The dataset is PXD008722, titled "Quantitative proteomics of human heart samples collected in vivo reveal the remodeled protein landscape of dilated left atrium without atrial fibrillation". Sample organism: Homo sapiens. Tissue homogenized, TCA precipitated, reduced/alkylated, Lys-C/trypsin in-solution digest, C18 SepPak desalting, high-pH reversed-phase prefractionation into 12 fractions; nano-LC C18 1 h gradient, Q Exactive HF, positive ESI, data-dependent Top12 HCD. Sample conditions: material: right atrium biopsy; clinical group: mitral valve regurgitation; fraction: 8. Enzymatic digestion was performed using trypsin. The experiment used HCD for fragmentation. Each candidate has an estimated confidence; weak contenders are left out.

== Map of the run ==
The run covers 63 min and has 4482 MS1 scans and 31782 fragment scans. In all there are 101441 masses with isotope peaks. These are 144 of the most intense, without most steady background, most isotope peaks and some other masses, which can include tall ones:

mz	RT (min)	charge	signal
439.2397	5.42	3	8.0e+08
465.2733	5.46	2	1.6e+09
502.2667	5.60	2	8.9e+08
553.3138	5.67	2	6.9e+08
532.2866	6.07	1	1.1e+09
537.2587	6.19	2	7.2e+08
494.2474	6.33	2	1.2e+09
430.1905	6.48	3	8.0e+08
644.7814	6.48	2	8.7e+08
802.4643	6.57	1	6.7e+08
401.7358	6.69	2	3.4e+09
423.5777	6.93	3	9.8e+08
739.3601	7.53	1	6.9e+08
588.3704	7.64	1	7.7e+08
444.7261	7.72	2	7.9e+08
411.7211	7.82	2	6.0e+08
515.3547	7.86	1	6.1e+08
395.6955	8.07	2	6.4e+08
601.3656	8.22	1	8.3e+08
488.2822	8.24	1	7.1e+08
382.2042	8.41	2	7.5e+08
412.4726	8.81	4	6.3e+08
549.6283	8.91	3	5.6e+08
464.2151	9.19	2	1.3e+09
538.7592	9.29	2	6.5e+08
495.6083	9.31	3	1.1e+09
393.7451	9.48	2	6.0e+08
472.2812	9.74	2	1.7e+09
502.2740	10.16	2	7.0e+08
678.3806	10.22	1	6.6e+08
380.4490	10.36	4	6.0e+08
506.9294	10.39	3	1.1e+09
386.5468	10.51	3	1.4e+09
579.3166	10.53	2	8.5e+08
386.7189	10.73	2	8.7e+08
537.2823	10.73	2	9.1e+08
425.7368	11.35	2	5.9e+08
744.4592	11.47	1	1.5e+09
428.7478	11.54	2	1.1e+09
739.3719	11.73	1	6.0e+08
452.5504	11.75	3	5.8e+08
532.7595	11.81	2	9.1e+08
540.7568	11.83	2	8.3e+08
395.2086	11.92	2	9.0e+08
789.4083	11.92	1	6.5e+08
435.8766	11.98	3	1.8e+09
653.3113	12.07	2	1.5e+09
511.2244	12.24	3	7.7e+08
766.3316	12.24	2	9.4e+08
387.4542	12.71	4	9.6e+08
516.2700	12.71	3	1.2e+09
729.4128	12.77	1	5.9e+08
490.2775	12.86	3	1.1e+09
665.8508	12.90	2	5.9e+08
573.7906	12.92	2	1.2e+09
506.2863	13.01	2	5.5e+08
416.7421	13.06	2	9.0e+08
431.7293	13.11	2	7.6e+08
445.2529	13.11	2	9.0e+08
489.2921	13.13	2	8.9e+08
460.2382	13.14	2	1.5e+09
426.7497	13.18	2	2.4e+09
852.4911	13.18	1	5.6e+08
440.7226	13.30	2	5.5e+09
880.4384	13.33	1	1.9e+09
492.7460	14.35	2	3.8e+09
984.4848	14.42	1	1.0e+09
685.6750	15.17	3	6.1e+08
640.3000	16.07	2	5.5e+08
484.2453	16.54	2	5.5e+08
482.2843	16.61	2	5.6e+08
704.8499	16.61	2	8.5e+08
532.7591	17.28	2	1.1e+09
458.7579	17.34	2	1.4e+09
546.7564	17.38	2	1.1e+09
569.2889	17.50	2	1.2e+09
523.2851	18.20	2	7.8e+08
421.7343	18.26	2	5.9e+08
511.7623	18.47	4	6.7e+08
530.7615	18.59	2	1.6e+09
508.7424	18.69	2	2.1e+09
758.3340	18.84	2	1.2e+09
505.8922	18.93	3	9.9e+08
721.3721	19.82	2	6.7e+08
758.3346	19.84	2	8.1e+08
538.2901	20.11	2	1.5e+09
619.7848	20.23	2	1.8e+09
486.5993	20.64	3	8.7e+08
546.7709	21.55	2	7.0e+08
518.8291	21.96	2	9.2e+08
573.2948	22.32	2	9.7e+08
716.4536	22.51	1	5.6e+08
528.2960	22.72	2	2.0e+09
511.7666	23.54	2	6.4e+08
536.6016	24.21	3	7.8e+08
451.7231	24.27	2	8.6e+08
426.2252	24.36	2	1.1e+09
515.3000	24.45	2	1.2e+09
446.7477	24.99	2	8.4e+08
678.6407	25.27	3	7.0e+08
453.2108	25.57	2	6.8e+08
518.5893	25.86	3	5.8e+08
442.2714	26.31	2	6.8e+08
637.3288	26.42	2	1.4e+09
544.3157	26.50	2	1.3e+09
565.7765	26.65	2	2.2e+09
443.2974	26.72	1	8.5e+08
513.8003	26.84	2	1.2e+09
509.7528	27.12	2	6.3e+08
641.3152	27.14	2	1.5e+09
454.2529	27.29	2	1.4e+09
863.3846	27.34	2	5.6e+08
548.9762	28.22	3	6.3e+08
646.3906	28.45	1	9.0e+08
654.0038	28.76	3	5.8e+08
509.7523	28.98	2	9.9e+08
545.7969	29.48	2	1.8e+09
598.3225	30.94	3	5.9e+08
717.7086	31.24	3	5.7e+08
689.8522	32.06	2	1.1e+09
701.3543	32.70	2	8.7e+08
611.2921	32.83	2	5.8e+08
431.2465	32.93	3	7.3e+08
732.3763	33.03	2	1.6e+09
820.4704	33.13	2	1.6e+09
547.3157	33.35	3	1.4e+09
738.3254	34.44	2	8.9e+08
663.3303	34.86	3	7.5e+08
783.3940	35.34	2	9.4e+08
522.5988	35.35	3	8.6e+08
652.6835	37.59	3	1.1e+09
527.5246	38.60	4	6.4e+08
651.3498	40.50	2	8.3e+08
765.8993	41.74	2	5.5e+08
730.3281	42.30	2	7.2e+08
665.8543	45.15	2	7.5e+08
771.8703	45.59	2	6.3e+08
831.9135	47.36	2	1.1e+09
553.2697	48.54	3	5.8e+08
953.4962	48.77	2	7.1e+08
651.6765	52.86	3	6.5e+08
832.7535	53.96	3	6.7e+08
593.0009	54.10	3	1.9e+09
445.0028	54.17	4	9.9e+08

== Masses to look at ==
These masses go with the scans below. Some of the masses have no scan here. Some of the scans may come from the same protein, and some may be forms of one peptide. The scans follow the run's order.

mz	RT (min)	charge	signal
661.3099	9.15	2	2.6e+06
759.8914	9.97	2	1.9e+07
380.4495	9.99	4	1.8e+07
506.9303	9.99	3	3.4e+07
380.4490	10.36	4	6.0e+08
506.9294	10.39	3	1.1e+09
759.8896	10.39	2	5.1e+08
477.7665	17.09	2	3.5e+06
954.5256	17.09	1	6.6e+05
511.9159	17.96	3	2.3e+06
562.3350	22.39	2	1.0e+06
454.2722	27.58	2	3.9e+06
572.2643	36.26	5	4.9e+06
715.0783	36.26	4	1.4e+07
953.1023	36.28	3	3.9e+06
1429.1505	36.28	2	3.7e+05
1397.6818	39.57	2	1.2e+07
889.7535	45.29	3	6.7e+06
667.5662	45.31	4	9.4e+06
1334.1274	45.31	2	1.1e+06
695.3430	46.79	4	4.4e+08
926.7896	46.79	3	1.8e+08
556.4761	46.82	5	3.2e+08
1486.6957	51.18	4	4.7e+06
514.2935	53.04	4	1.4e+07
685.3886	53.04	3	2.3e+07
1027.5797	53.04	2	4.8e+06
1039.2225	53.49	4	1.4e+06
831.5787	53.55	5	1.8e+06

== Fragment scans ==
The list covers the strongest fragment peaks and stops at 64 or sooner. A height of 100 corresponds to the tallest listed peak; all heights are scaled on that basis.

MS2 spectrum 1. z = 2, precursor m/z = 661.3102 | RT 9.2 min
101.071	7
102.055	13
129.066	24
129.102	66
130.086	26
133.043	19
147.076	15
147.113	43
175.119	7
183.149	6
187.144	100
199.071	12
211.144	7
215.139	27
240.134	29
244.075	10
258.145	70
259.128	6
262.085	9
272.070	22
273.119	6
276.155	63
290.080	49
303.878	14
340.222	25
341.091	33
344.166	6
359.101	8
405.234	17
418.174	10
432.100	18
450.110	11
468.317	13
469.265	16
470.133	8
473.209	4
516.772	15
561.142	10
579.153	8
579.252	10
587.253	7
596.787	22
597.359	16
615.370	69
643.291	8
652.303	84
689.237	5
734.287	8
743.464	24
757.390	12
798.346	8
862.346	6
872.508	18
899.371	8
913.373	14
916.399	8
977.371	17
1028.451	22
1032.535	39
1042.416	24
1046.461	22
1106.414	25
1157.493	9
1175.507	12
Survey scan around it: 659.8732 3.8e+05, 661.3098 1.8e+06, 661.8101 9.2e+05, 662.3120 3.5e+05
Labelled peaks: nothing assigned
Top hit: unassigned

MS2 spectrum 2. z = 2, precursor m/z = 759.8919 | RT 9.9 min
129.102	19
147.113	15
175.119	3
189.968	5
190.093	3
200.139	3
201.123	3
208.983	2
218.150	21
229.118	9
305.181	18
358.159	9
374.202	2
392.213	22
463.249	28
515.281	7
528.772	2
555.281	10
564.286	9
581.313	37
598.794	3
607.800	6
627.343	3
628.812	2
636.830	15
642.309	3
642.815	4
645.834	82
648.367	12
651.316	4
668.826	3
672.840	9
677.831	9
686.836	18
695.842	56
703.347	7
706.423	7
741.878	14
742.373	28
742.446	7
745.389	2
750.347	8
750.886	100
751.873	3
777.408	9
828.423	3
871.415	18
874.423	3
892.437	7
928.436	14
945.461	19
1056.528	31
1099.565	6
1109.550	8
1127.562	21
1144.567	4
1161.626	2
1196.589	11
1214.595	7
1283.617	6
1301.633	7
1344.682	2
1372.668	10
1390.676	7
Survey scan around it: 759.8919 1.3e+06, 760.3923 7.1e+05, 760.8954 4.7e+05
Labelled peaks: 129.102 -> y(1)-H2O, 147.113 -> y(1), 200.139 -> y(2)-H2O, 201.123 -> a(2), 218.150 -> y(2), 229.118 -> b(2), 305.181 -> y(3), 358.159 -> b(3), 374.202 -> y(4)-H2O, 392.213 -> y(4), 463.249 -> y(5), 528.772 -> b(9)++, 555.281 -> b(10)-H2O++, 564.286 -> b(10)++, 581.313 -> y(11)++, 598.794 -> b(11)-H2O++, 607.800 -> b(11)++, 627.343 -> b(5), 636.830 -> y(12)-H2O++, 642.309 -> b(12)-H2O++, 642.815 -> b(12)-H2O++ 13C, 645.834 -> y(12)++, 648.367 -> y(7), 651.316 -> b(12)++, 677.831 -> b(13)-H2O++, 686.836 -> b(13)++, 703.347 -> y(13)++, 742.373 -> b(6), 750.886 -> p-H2O++, 777.408 -> y(8), 871.415 -> b(7), 874.423 -> y(9)-H2O, 892.437 -> y(9), 928.436 -> b(8), 1056.528 -> b(9), 1099.565 -> a(10), 1109.550 -> b(10)-H2O, 1127.562 -> b(10), 1161.626 -> y(11), 1196.589 -> b(11)-H2O, 1214.595 -> b(11), 1283.617 -> b(12)-H2O, 1301.633 -> b(12), 1372.668 -> b(13)
Top hit: LDELRDEGKASSAK
Match probability: 0.99
Protein: Albumin (ALB, P02768)

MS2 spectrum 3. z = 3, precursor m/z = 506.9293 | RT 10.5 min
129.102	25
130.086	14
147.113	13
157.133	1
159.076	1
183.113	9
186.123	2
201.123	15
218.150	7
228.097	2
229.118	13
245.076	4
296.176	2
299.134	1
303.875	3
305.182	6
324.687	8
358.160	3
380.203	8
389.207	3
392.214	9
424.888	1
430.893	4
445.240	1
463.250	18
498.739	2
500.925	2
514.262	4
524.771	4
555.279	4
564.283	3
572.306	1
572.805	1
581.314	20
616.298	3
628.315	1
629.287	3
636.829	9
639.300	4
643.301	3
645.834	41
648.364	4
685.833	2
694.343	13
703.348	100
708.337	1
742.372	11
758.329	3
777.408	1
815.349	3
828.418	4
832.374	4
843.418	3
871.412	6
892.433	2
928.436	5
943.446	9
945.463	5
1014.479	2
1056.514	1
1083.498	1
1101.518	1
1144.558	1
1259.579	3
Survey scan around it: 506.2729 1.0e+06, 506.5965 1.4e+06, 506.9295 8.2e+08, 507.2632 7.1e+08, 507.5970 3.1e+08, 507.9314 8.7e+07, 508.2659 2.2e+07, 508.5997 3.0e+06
The same neutral mass as scan 2, in a different charge state. Shared peaks include that scan's y(4), y(5), y(7), y(8), y(9), y(11)++, y(12)++ and y(13)++.
Labelled peaks: 129.102 -> y(1)-H2O, 130.086 -> y(1)-NH3, 147.113 -> y(1), 159.076 -> internal AS, 186.123 -> internal GK, 201.123 -> a(2), 218.150 -> y(2), 229.118 -> b(2), 245.076 -> internal DE, 296.176 -> y(6)++, 305.182 -> y(3), 324.687 -> y(7)++, 358.160 -> b(3), 380.203 -> y(8)-H2O++, 389.207 -> y(8)++, 392.214 -> y(4), 430.893 -> y(12)+++, 445.240 -> y(5)-H2O, 463.250 -> y(5), 500.925 -> p-H2O+++, 514.262 -> internal DELR, 524.771 -> y(10)++, 555.279 -> b(10)-H2O++, 564.283 -> b(10)++, 572.306 -> y(11)-H2O++, 572.805 -> y(11)-NH3++, 581.314 -> y(11)++, 636.829 -> y(12)-H2O++, 645.834 -> y(12)++, 648.364 -> y(7), 694.343 -> y(13)-H2O++, 703.348 -> y(13)++, 742.372 -> b(6), 777.408 -> y(8), 843.418 -> a(7), 871.412 -> b(7), 892.433 -> y(9), 928.436 -> b(8)
Top hit: LDELRDEGKASSAK
Match probability: 0.99
Protein: Albumin (ALB, P02768)

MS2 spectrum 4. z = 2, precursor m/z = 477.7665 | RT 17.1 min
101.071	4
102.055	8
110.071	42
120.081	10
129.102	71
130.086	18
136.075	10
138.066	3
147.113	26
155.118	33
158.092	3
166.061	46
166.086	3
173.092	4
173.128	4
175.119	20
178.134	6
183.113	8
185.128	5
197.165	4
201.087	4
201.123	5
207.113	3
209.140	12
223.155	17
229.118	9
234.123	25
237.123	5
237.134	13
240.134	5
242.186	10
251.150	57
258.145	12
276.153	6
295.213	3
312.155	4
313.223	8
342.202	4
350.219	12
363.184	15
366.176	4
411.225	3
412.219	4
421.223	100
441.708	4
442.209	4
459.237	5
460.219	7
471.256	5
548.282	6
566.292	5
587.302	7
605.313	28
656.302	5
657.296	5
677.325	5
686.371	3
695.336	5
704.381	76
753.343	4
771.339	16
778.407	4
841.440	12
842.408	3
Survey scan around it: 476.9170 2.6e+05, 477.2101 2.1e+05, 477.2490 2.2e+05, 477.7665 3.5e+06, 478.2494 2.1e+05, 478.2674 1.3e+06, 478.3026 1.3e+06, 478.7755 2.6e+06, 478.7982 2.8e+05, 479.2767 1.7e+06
Labelled peaks: 102.055 -> E immonium, 110.071 -> H immonium, 129.102 -> y(1)-H2O, 130.086 -> y(1)-NH3, 147.113 -> y(1), 173.128 -> internal LS-CO, 183.113 -> internal LS-H2O, 201.123 -> internal LS, 209.140 -> internal HV-CO, 223.155 -> a(2), 229.118 -> internal VE, 237.134 -> internal HV, 240.134 -> b(4)++, 251.150 -> b(2), 258.145 -> y(2)-H2O, 276.153 -> y(2), 342.202 -> internal VEL, 350.219 -> b(3), 363.184 -> y(3), 366.176 -> internal HVE, 412.219 -> y(7)-H2O++, 421.223 -> y(7)++, 587.302 -> y(5)-H2O, 605.313 -> y(5), 686.371 -> y(6)-H2O, 704.381 -> y(6), 841.440 -> y(7)
Top hit: IHVELSEK
Match probability: 0.99
Protein: Early endosome antigen 1 (EEA1, Q15075)

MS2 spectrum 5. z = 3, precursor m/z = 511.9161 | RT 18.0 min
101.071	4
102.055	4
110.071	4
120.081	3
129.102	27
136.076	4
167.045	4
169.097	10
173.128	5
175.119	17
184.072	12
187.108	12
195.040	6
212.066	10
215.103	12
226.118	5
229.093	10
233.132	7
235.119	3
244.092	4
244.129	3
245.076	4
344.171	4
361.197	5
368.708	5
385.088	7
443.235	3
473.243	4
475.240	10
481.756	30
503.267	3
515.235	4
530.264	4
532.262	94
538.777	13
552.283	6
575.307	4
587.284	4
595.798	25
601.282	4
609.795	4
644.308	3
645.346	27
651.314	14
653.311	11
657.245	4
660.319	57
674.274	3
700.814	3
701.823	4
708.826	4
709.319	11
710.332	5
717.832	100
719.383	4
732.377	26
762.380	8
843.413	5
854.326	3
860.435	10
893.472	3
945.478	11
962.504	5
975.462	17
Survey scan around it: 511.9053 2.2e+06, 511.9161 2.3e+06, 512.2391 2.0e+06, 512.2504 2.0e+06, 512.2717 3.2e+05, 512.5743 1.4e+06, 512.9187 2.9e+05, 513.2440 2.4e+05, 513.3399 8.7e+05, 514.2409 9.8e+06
Labelled peaks: 102.055 -> E immonium, 136.076 -> Y immonium, 175.119 -> y(1), 187.108 -> a(2), 215.103 -> b(2), 244.092 -> internal EN, 245.076 -> internal DE, 368.708 -> y(5)++, 443.235 -> y(3)-NH3, 473.243 -> y(7)-NH3++, 481.756 -> y(7)++, 530.264 -> y(8)-NH3++, 538.777 -> y(8)++, 587.284 -> y(9)-NH3++, 595.798 -> y(9)++, 651.314 -> y(10)-H2O++, 660.319 -> y(10)++, 708.826 -> y(11)-H2O++, 709.319 -> y(11)-NH3++, 717.832 -> y(11)++, 719.383 -> y(5)-NH3, 945.478 -> y(7)-NH3, 962.504 -> y(7)
Top hit: VDENNPEYLRER
Match probability: 0.99
Protein: Alpha-adducin (ADD1, P35611)
Likely interfering peptide: NNSDKDQSLGNWR (3+), giving 229.093 -> b(2), 361.197 -> y(2), 475.240 -> y(3), 532.262 -> y(4), 645.346 -> y(5), 674.274 -> b(6), 732.377 -> y(6), 860.435 -> y(7), 975.462 -> y(8)

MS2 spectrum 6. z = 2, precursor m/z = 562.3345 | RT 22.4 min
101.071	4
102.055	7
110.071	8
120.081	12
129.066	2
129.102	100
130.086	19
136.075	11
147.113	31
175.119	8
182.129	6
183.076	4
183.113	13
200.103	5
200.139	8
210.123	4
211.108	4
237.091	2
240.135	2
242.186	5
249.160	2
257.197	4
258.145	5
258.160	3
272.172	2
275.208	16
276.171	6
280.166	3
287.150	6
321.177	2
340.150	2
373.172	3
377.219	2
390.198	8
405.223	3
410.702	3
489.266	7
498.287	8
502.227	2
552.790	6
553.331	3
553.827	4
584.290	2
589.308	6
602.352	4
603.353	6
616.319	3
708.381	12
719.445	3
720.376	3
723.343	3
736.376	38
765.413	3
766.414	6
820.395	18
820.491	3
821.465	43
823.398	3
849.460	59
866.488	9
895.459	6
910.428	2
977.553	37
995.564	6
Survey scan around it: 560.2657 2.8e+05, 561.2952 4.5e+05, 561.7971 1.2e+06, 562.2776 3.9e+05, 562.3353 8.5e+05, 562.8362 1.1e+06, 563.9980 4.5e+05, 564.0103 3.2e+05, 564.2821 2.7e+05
Labelled peaks: 120.081 -> F immonium, 129.102 -> y(1)-H2O, 130.086 -> y(1)-NH3, 147.113 -> y(1), 257.197 -> y(2)-H2O, 275.208 -> y(2), 287.150 -> b(2)-NH3, 405.223 -> b(3), 553.331 -> p-H2O++, 589.308 -> b(5), 708.381 -> a(6), 719.445 -> y(6), 736.376 -> b(6), 820.491 -> y(7), 821.465 -> a(7), 849.460 -> b(7), 977.553 -> b(8)
Top hit: FRTPSFLKK
Match probability: 0.99
Protein: Alpha-adducin (ADD1, P35611) (or a close relative)

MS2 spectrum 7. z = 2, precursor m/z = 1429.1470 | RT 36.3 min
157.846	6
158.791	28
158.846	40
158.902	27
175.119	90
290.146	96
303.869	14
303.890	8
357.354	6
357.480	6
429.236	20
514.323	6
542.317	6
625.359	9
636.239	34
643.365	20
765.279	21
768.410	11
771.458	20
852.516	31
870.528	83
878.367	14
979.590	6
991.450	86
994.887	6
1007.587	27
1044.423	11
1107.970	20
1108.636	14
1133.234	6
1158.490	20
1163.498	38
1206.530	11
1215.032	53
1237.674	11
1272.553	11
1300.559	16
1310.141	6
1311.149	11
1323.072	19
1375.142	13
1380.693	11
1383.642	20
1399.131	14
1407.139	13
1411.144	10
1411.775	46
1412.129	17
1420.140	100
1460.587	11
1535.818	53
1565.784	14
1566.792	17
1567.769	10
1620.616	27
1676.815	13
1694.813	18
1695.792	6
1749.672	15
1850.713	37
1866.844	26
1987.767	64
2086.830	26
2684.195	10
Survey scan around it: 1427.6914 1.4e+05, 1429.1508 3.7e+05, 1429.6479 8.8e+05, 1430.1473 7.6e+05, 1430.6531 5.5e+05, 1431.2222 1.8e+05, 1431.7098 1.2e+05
Labelled peaks: 175.119 -> y(1), 290.146 -> y(2), 429.236 -> b(4), 514.323 -> a(5), 542.317 -> b(5), 625.359 -> b(6)-H2O, 636.239 -> y(5), 643.365 -> b(6), 765.279 -> y(6), 771.458 -> b(7), 852.516 -> b(8)-H2O, 870.528 -> b(8), 878.367 -> y(7), 979.590 -> a(9), 991.450 -> y(8), 1007.587 -> b(9), 1107.970 -> y(18)++, 1108.636 -> b(10), 1158.490 -> y(19)++, 1163.498 -> y(10), 1206.530 -> y(20)-NH3++, 1215.032 -> y(20)++, 1237.674 -> b(11), 1272.553 -> y(21)++, 1300.559 -> y(11), 1323.072 -> y(22)++, 1420.140 -> p-H2O++, 1460.587 -> y(12), 1620.616 -> y(13), 1749.672 -> y(14), 1850.713 -> y(15), 1866.844 -> b(16), 1987.767 -> y(16), 2086.830 -> y(17)
Top hit: LVTDLTKVHTEC[Carbamidomethyl]C[Carbamidomethyl]HGDLLEC[Carbamidomethyl]ADDR
Match probability: 0.99
Protein: Albumin (ALB, P02768)

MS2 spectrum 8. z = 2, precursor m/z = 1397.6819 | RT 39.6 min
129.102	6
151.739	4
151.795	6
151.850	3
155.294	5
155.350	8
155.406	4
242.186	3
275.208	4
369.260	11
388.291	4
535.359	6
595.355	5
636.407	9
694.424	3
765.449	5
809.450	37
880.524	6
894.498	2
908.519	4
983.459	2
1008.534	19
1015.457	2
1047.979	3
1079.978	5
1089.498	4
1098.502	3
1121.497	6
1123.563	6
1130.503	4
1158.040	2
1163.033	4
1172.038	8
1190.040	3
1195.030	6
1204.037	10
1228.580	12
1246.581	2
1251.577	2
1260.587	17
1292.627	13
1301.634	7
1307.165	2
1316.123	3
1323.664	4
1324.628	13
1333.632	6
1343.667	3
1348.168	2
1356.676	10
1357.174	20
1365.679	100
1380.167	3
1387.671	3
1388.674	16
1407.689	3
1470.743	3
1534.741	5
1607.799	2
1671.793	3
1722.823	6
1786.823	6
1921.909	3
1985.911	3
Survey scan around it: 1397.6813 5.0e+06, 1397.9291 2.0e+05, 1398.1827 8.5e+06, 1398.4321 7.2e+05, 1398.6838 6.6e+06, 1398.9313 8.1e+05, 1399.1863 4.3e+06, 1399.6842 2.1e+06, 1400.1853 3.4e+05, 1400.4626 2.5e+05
Labelled peaks: 129.102 -> y(1)-H2O, 242.186 -> internal LK, 275.208 -> y(2), 369.260 -> b(3), 388.291 -> y(3), 535.359 -> y(4), 595.355 -> b(5), 636.407 -> y(5), 694.424 -> b(6), 765.449 -> y(6), 809.450 -> b(7), 880.524 -> a(8), 894.498 -> y(7), 908.519 -> b(8), 1008.534 -> y(8), 1015.457 -> b(17)++, 1079.978 -> b(18)++, 1121.497 -> b(19)-H2O++, 1123.563 -> y(9), 1130.503 -> b(19)++, 1195.030 -> b(20)-H2O++, 1204.037 -> b(20)++, 1251.577 -> b(21)-H2O++, 1260.587 -> b(21)++, 1316.123 -> b(22)-NH3++, 1323.664 -> b(12)-CH4SO, 1324.628 -> b(22)++, 1365.679 -> p-CH4SO++, 1387.671 -> b(12), 1388.674 -> p-H2O++, 1407.689 -> y(11), 1470.743 -> b(13)-CH4SO, 1534.741 -> b(13), 1607.799 -> b(14)-CH4SO, 1671.793 -> b(14), 1722.823 -> b(15)-CH4SO, 1786.823 -> b(15), 1921.909 -> y(16)-CH4SO, 1985.911 -> y(16)
Top hit: LVRPEVDVM[Oxidation]C[Carbamidomethyl]TAFHDNEETFLKK
Match probability: 0.99
Protein: Albumin (ALB, P02768)

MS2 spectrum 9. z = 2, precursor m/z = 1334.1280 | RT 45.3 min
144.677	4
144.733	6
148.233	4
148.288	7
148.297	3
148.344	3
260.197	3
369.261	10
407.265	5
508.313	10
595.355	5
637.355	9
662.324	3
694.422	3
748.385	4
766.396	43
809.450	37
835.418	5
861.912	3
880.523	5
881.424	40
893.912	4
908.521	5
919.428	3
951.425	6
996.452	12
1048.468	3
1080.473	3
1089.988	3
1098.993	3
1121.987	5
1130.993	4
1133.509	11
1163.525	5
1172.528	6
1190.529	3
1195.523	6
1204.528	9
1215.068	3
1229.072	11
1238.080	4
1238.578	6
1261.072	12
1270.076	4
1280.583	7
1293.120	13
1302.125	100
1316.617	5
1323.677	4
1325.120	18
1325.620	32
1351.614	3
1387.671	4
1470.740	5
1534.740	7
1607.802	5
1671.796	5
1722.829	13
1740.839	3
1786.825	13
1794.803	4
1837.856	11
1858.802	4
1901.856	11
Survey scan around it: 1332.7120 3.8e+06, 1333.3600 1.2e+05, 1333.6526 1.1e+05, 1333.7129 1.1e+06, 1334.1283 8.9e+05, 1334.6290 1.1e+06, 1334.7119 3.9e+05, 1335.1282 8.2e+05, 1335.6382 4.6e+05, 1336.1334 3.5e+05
Relative to scan 8, this peptide measures about 127.11 Da lighter. Recurring here: that scan's b(5), b(6), b(7), b(8), b(12), b(13), b(14) and b(15). Shifted by that mass, divided by the ion's charge: that scan's b(22)++ to 1261.072 (b(21)++ here), y(8) to 881.424 (y(7) here), y(9) to 996.452 (y(8) here), y(11) to 1280.583 (y(10) here), y(16) to 1858.802 (y(15) here).
Labelled peaks: 260.197 -> y(2), 369.261 -> b(3), 407.265 -> y(3), 508.313 -> y(4), 595.355 -> b(5), 637.355 -> y(5), 694.422 -> b(6), 748.385 -> y(6)-H2O, 766.396 -> y(6), 809.450 -> b(7), 880.523 -> a(8), 881.424 -> y(7), 893.912 -> b(15)++, 908.521 -> b(8), 951.425 -> b(16)++, 996.452 -> y(8), 1080.473 -> b(18)++, 1121.987 -> b(19)-H2O++, 1130.993 -> b(19)++, 1133.509 -> y(9), 1195.523 -> b(20)-H2O++, 1204.528 -> b(20)++, 1261.072 -> b(21)++, 1280.583 -> y(10), 1302.125 -> p-CH4SO++, 1323.677 -> b(12)-CH4SO, 1325.120 -> p-H2O++, 1325.620 -> p-NH3++, 1351.614 -> y(11), 1387.671 -> b(12), 1470.740 -> b(13)-CH4SO, 1534.740 -> b(13), 1607.802 -> b(14)-CH4SO, 1671.796 -> b(14), 1722.829 -> b(15)-CH4SO, 1786.825 -> b(15), 1794.803 -> y(15)-CH4SO, 1837.856 -> b(16)-CH4SO, 1858.802 -> y(15), 1901.856 -> b(16)
Top hit: LVRPEVDVM[Oxidation]C[Carbamidomethyl]TAFHDN[Deamidated]EETFLK
Match probability: 0.99
Protein: Albumin (ALB, P02768)

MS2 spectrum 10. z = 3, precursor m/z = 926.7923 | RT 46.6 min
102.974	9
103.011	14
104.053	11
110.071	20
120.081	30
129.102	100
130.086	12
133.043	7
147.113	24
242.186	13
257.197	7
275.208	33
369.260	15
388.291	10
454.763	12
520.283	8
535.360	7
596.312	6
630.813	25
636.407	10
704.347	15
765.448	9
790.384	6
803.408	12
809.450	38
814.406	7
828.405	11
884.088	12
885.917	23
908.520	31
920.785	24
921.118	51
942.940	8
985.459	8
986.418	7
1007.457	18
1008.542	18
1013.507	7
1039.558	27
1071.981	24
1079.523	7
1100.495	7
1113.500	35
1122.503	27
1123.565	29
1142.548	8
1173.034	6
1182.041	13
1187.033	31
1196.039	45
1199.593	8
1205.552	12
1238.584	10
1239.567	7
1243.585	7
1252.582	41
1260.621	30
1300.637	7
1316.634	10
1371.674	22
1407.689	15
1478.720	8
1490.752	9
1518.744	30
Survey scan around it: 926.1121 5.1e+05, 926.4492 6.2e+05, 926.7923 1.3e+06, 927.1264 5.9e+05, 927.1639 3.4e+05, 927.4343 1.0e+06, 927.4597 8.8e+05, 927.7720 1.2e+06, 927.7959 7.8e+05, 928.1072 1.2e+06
Compared with scan 8, the neutral mass is about 15.99 Da lighter. The peaks in common include that scan's y(2), y(3), y(4), y(5), y(6), y(8), y(9) and y(11). Moved by the same mass, divided by the ion's charge: that scan's b(12) to 1371.674, b(13) to 1518.744, b(17)++ to 1007.457, b(18)++ to 1071.981, b(19)++ to 1122.503.
Labelled peaks: 104.053 -> M immonium, 110.071 -> H immonium, 120.081 -> F immonium, 129.102 -> y(1)-H2O, 130.086 -> y(1)-NH3, 133.043 -> C(cam) immonium, 147.113 -> y(1), 242.186 -> internal LK, 257.197 -> y(2)-H2O, 275.208 -> y(2), 369.260 -> b(3), 388.291 -> y(3), 454.763 -> b(8)++, 520.283 -> b(9)++, 535.360 -> y(4), 630.813 -> y(10)++, 636.407 -> y(5), 704.347 -> y(11)++, 765.448 -> y(6), 790.384 -> y(13)++, 809.450 -> b(7), 828.405 -> b(14)++, 885.917 -> b(15)++, 908.520 -> b(8), 920.785 -> p-H2O+++, 921.118 -> p-NH3+++, 942.940 -> b(16)++, 985.459 -> y(16)++, 1007.457 -> b(17)++, 1008.542 -> y(8), 1039.558 -> b(9), 1071.981 -> b(18)++, 1113.500 -> b(19)-H2O++, 1122.503 -> b(19)++, 1123.565 -> y(9), 1187.033 -> b(20)-H2O++, 1196.039 -> b(20)++, 1199.593 -> b(10), 1205.552 -> y(20)++, 1243.585 -> y(10)-NH3, 1252.582 -> b(21)++, 1260.621 -> y(10), 1300.637 -> b(11), 1316.634 -> b(22)++, 1371.674 -> b(12), 1407.689 -> y(11), 1478.720 -> y(12), 1490.752 -> a(13), 1518.744 -> b(13)
Top hit: LVRPEVDVMC[Carbamidomethyl]TAFHDNEETFLKK
Match probability: 0.99
Protein: Albumin (ALB, P02768)

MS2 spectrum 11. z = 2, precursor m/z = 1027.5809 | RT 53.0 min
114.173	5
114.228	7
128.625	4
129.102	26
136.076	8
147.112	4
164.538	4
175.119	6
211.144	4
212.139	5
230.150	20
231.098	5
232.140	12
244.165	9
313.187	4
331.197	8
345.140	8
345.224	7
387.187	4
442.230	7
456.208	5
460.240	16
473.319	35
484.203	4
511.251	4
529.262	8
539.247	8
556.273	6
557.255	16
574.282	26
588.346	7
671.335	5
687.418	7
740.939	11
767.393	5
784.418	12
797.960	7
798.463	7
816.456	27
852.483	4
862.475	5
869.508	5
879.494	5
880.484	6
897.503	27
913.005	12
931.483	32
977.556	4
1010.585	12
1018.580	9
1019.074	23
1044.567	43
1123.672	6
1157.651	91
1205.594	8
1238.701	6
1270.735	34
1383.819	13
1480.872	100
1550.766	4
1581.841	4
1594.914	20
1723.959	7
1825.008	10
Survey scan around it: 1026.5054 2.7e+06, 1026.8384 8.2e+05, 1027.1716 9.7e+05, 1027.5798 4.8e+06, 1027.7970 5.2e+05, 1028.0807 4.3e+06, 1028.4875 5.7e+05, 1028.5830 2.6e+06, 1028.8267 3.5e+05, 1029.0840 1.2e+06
Labelled peaks: 175.119 -> y(1), 211.144 -> internal PL, 212.139 -> b(2)-H2O, 230.150 -> b(2), 231.098 -> internal TE, 232.140 -> y(2), 313.187 -> b(3)-H2O, 331.197 -> b(3), 345.140 -> internal TEN, 345.224 -> y(3), 442.230 -> b(4)-H2O, 460.240 -> b(4), 473.319 -> y(4), 556.273 -> b(5)-H2O, 557.255 -> b(5)-NH3, 574.282 -> b(5), 588.346 -> y(5), 671.335 -> b(6), 687.418 -> y(6), 740.939 -> y(13)++, 767.393 -> b(7)-NH3, 784.418 -> b(7), 797.960 -> y(14)++, 798.463 -> y(14)++ 13C, 816.456 -> y(7), 862.475 -> y(15)++, 869.508 -> a(8), 879.494 -> b(8)-H2O, 880.484 -> b(8)-NH3, 897.503 -> b(8), 913.005 -> y(16)++, 931.483 -> y(8), 1010.585 -> b(9), 1018.580 -> p-H2O++, 1019.074 -> p-NH3++, 1044.567 -> y(9), 1123.672 -> b(10), 1157.651 -> y(10), 1238.701 -> b(11), 1270.735 -> y(11), 1383.819 -> y(12), 1480.872 -> y(13), 1581.841 -> b(14), 1594.914 -> y(14), 1723.959 -> y(15), 1825.008 -> y(16)
Top hit: TKTENPLILIDEVDKIGR
Match probability: 0.99
Protein: Lon protease homolog, mitochondrial (LONP1, P36776)

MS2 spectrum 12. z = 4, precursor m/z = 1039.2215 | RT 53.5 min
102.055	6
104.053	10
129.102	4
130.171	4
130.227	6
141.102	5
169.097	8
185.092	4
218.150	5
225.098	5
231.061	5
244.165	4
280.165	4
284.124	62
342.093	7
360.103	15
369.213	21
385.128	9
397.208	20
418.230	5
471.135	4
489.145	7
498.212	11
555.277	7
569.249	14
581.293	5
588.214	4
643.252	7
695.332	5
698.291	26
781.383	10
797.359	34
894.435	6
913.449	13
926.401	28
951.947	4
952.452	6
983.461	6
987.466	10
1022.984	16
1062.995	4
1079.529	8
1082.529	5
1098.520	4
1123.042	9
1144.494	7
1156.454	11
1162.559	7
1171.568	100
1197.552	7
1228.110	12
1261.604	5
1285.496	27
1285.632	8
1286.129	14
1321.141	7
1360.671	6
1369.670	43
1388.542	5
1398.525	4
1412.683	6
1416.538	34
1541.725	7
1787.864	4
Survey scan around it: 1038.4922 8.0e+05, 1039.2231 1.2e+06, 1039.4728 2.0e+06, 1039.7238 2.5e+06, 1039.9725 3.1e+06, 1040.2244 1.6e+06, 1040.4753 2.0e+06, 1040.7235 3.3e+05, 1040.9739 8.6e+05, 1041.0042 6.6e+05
Labelled peaks: 102.055 -> E immonium, 104.053 -> M immonium, 129.102 -> y(1)-H2O, 141.102 -> internal PA-CO, 169.097 -> internal PA, 185.092 -> internal PS, 218.150 -> y(2), 225.098 -> b(2), 231.061 -> internal N[Deamidated]D, 284.124 -> internal PAD, 342.093 -> internal EN[Deamidated]D-H2O, 360.103 -> internal EN[Deamidated]D, 369.213 -> internal PSLA, 385.128 -> b(3), 397.208 -> internal PADL, 418.230 -> y(4), 489.145 -> internal EN[Deamidated]DE, 498.212 -> b(4), 555.277 -> internal PSLAAD, 569.249 -> b(5), 581.293 -> y(5), 643.252 -> b(11)++, 695.332 -> y(6), 698.291 -> b(6), 781.383 -> y(21)+++, 797.359 -> b(7), 894.435 -> y(15)++, 913.449 -> y(25)+++, 926.401 -> b(8), 951.947 -> y(16)++, 952.452 -> y(16)++ 13C, 983.461 -> y(8), 987.466 -> y(17)++, 1022.984 -> y(18)++, 1079.529 -> y(19)++, 1082.529 -> y(9), 1123.042 -> y(20)++, 1156.454 -> b(10), 1162.559 -> y(21)-H2O++, 1171.568 -> y(21)++, 1197.552 -> y(10), 1228.110 -> y(22)++, 1285.496 -> b(11), 1285.632 -> y(23)++, 1286.129 -> y(23)++ 13C, 1321.141 -> y(24)++, 1360.671 -> y(25)-H2O++, 1369.670 -> y(25)++, 1388.542 -> a(12), 1398.525 -> b(12)-H2O, 1412.683 -> y(12), 1416.538 -> b(12), 1541.725 -> y(13), 1787.864 -> y(15)
Top hit: SHC[Carbamidomethyl]IAEVEN[Deamidated]DEMPADLPSLAADFVESKDVC[Carbamidomethyl]KNYAEAK
Match probability: 0.95
Protein: Albumin (ALB, P02768)

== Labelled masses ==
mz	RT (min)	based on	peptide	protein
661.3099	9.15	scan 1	unknown	-
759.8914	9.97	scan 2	LDELRDEGKASSAK	ALB
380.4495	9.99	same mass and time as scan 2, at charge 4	LDELRDEGKASSAK	ALB
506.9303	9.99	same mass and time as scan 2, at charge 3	LDELRDEGKASSAK	ALB
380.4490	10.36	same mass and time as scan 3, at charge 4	LDELRDEGKASSAK	ALB
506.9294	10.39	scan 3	LDELRDEGKASSAK	ALB
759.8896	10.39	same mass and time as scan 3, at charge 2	LDELRDEGKASSAK	ALB
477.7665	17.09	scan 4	IHVELSEK	EEA1
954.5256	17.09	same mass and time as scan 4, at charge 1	IHVELSEK	EEA1
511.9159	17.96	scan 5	VDENNPEYLRER	ADD1
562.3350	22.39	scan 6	FRTPSFLKK	ADD1 (or a close relative)
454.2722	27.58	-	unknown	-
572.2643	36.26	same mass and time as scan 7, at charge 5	LVTDLTKVHTEC[Carbamidomethyl]C[Carbamidomethyl]HGDLLEC[Carbamidomethyl]ADDR	ALB
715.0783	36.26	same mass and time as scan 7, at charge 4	LVTDLTKVHTEC[Carbamidomethyl]C[Carbamidomethyl]HGDLLEC[Carbamidomethyl]ADDR	ALB
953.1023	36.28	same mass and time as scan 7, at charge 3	LVTDLTKVHTEC[Carbamidomethyl]C[Carbamidomethyl]HGDLLEC[Carbamidomethyl]ADDR	ALB
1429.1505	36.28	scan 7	LVTDLTKVHTEC[Carbamidomethyl]C[Carbamidomethyl]HGDLLEC[Carbamidomethyl]ADDR	ALB
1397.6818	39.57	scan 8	LVRPEVDVM[Oxidation]C[Carbamidomethyl]TAFHDNEETFLKK	ALB
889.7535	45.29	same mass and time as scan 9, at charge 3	LVRPEVDVM[Oxidation]C[Carbamidomethyl]TAFHDN[Deamidated]EETFLK	ALB
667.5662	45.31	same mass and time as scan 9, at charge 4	LVRPEVDVM[Oxidation]C[Carbamidomethyl]TAFHDN[Deamidated]EETFLK	ALB
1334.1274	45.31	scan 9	LVRPEVDVM[Oxidation]C[Carbamidomethyl]TAFHDN[Deamidated]EETFLK	ALB
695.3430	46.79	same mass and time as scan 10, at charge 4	LVRPEVDVMC[Carbamidomethyl]TAFHDNEETFLKK	ALB
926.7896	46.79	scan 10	LVRPEVDVMC[Carbamidomethyl]TAFHDNEETFLKK	ALB
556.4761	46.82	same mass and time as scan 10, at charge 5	LVRPEVDVMC[Carbamidomethyl]TAFHDNEETFLKK	ALB
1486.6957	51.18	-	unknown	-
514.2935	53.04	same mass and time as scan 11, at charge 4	TKTENPLILIDEVDKIGR	LONP1
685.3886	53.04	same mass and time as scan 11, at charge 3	TKTENPLILIDEVDKIGR	LONP1
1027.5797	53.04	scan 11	TKTENPLILIDEVDKIGR	LONP1
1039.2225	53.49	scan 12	SHC[Carbamidomethyl]IAEVEN[Deamidated]DEMPADLPSLAADFVESKDVC[Carbamidomethyl]KNYAEAK	ALB
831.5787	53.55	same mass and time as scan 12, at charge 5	SHC[Carbamidomethyl]IAEVEN[Deamidated]DEMPADLPSLAADFVESKDVC[Carbamidomethyl]KNYAEAK	ALB

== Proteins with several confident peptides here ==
- Scans 2, 3, 7, 8, 9, 10 and 12: 5 peptides of Albumin (ALB, P02768). These scans cover residues 139-161, 206-219, 258-281 and 311-347 of its 609 residues.
- Scans 5 and 6: 2 peptides of Alpha-adducin (ADD1, P35611). These scans cover residues 28-39 and 722-730 of its 737 residues. 1 of the peptides could also come from a close relative.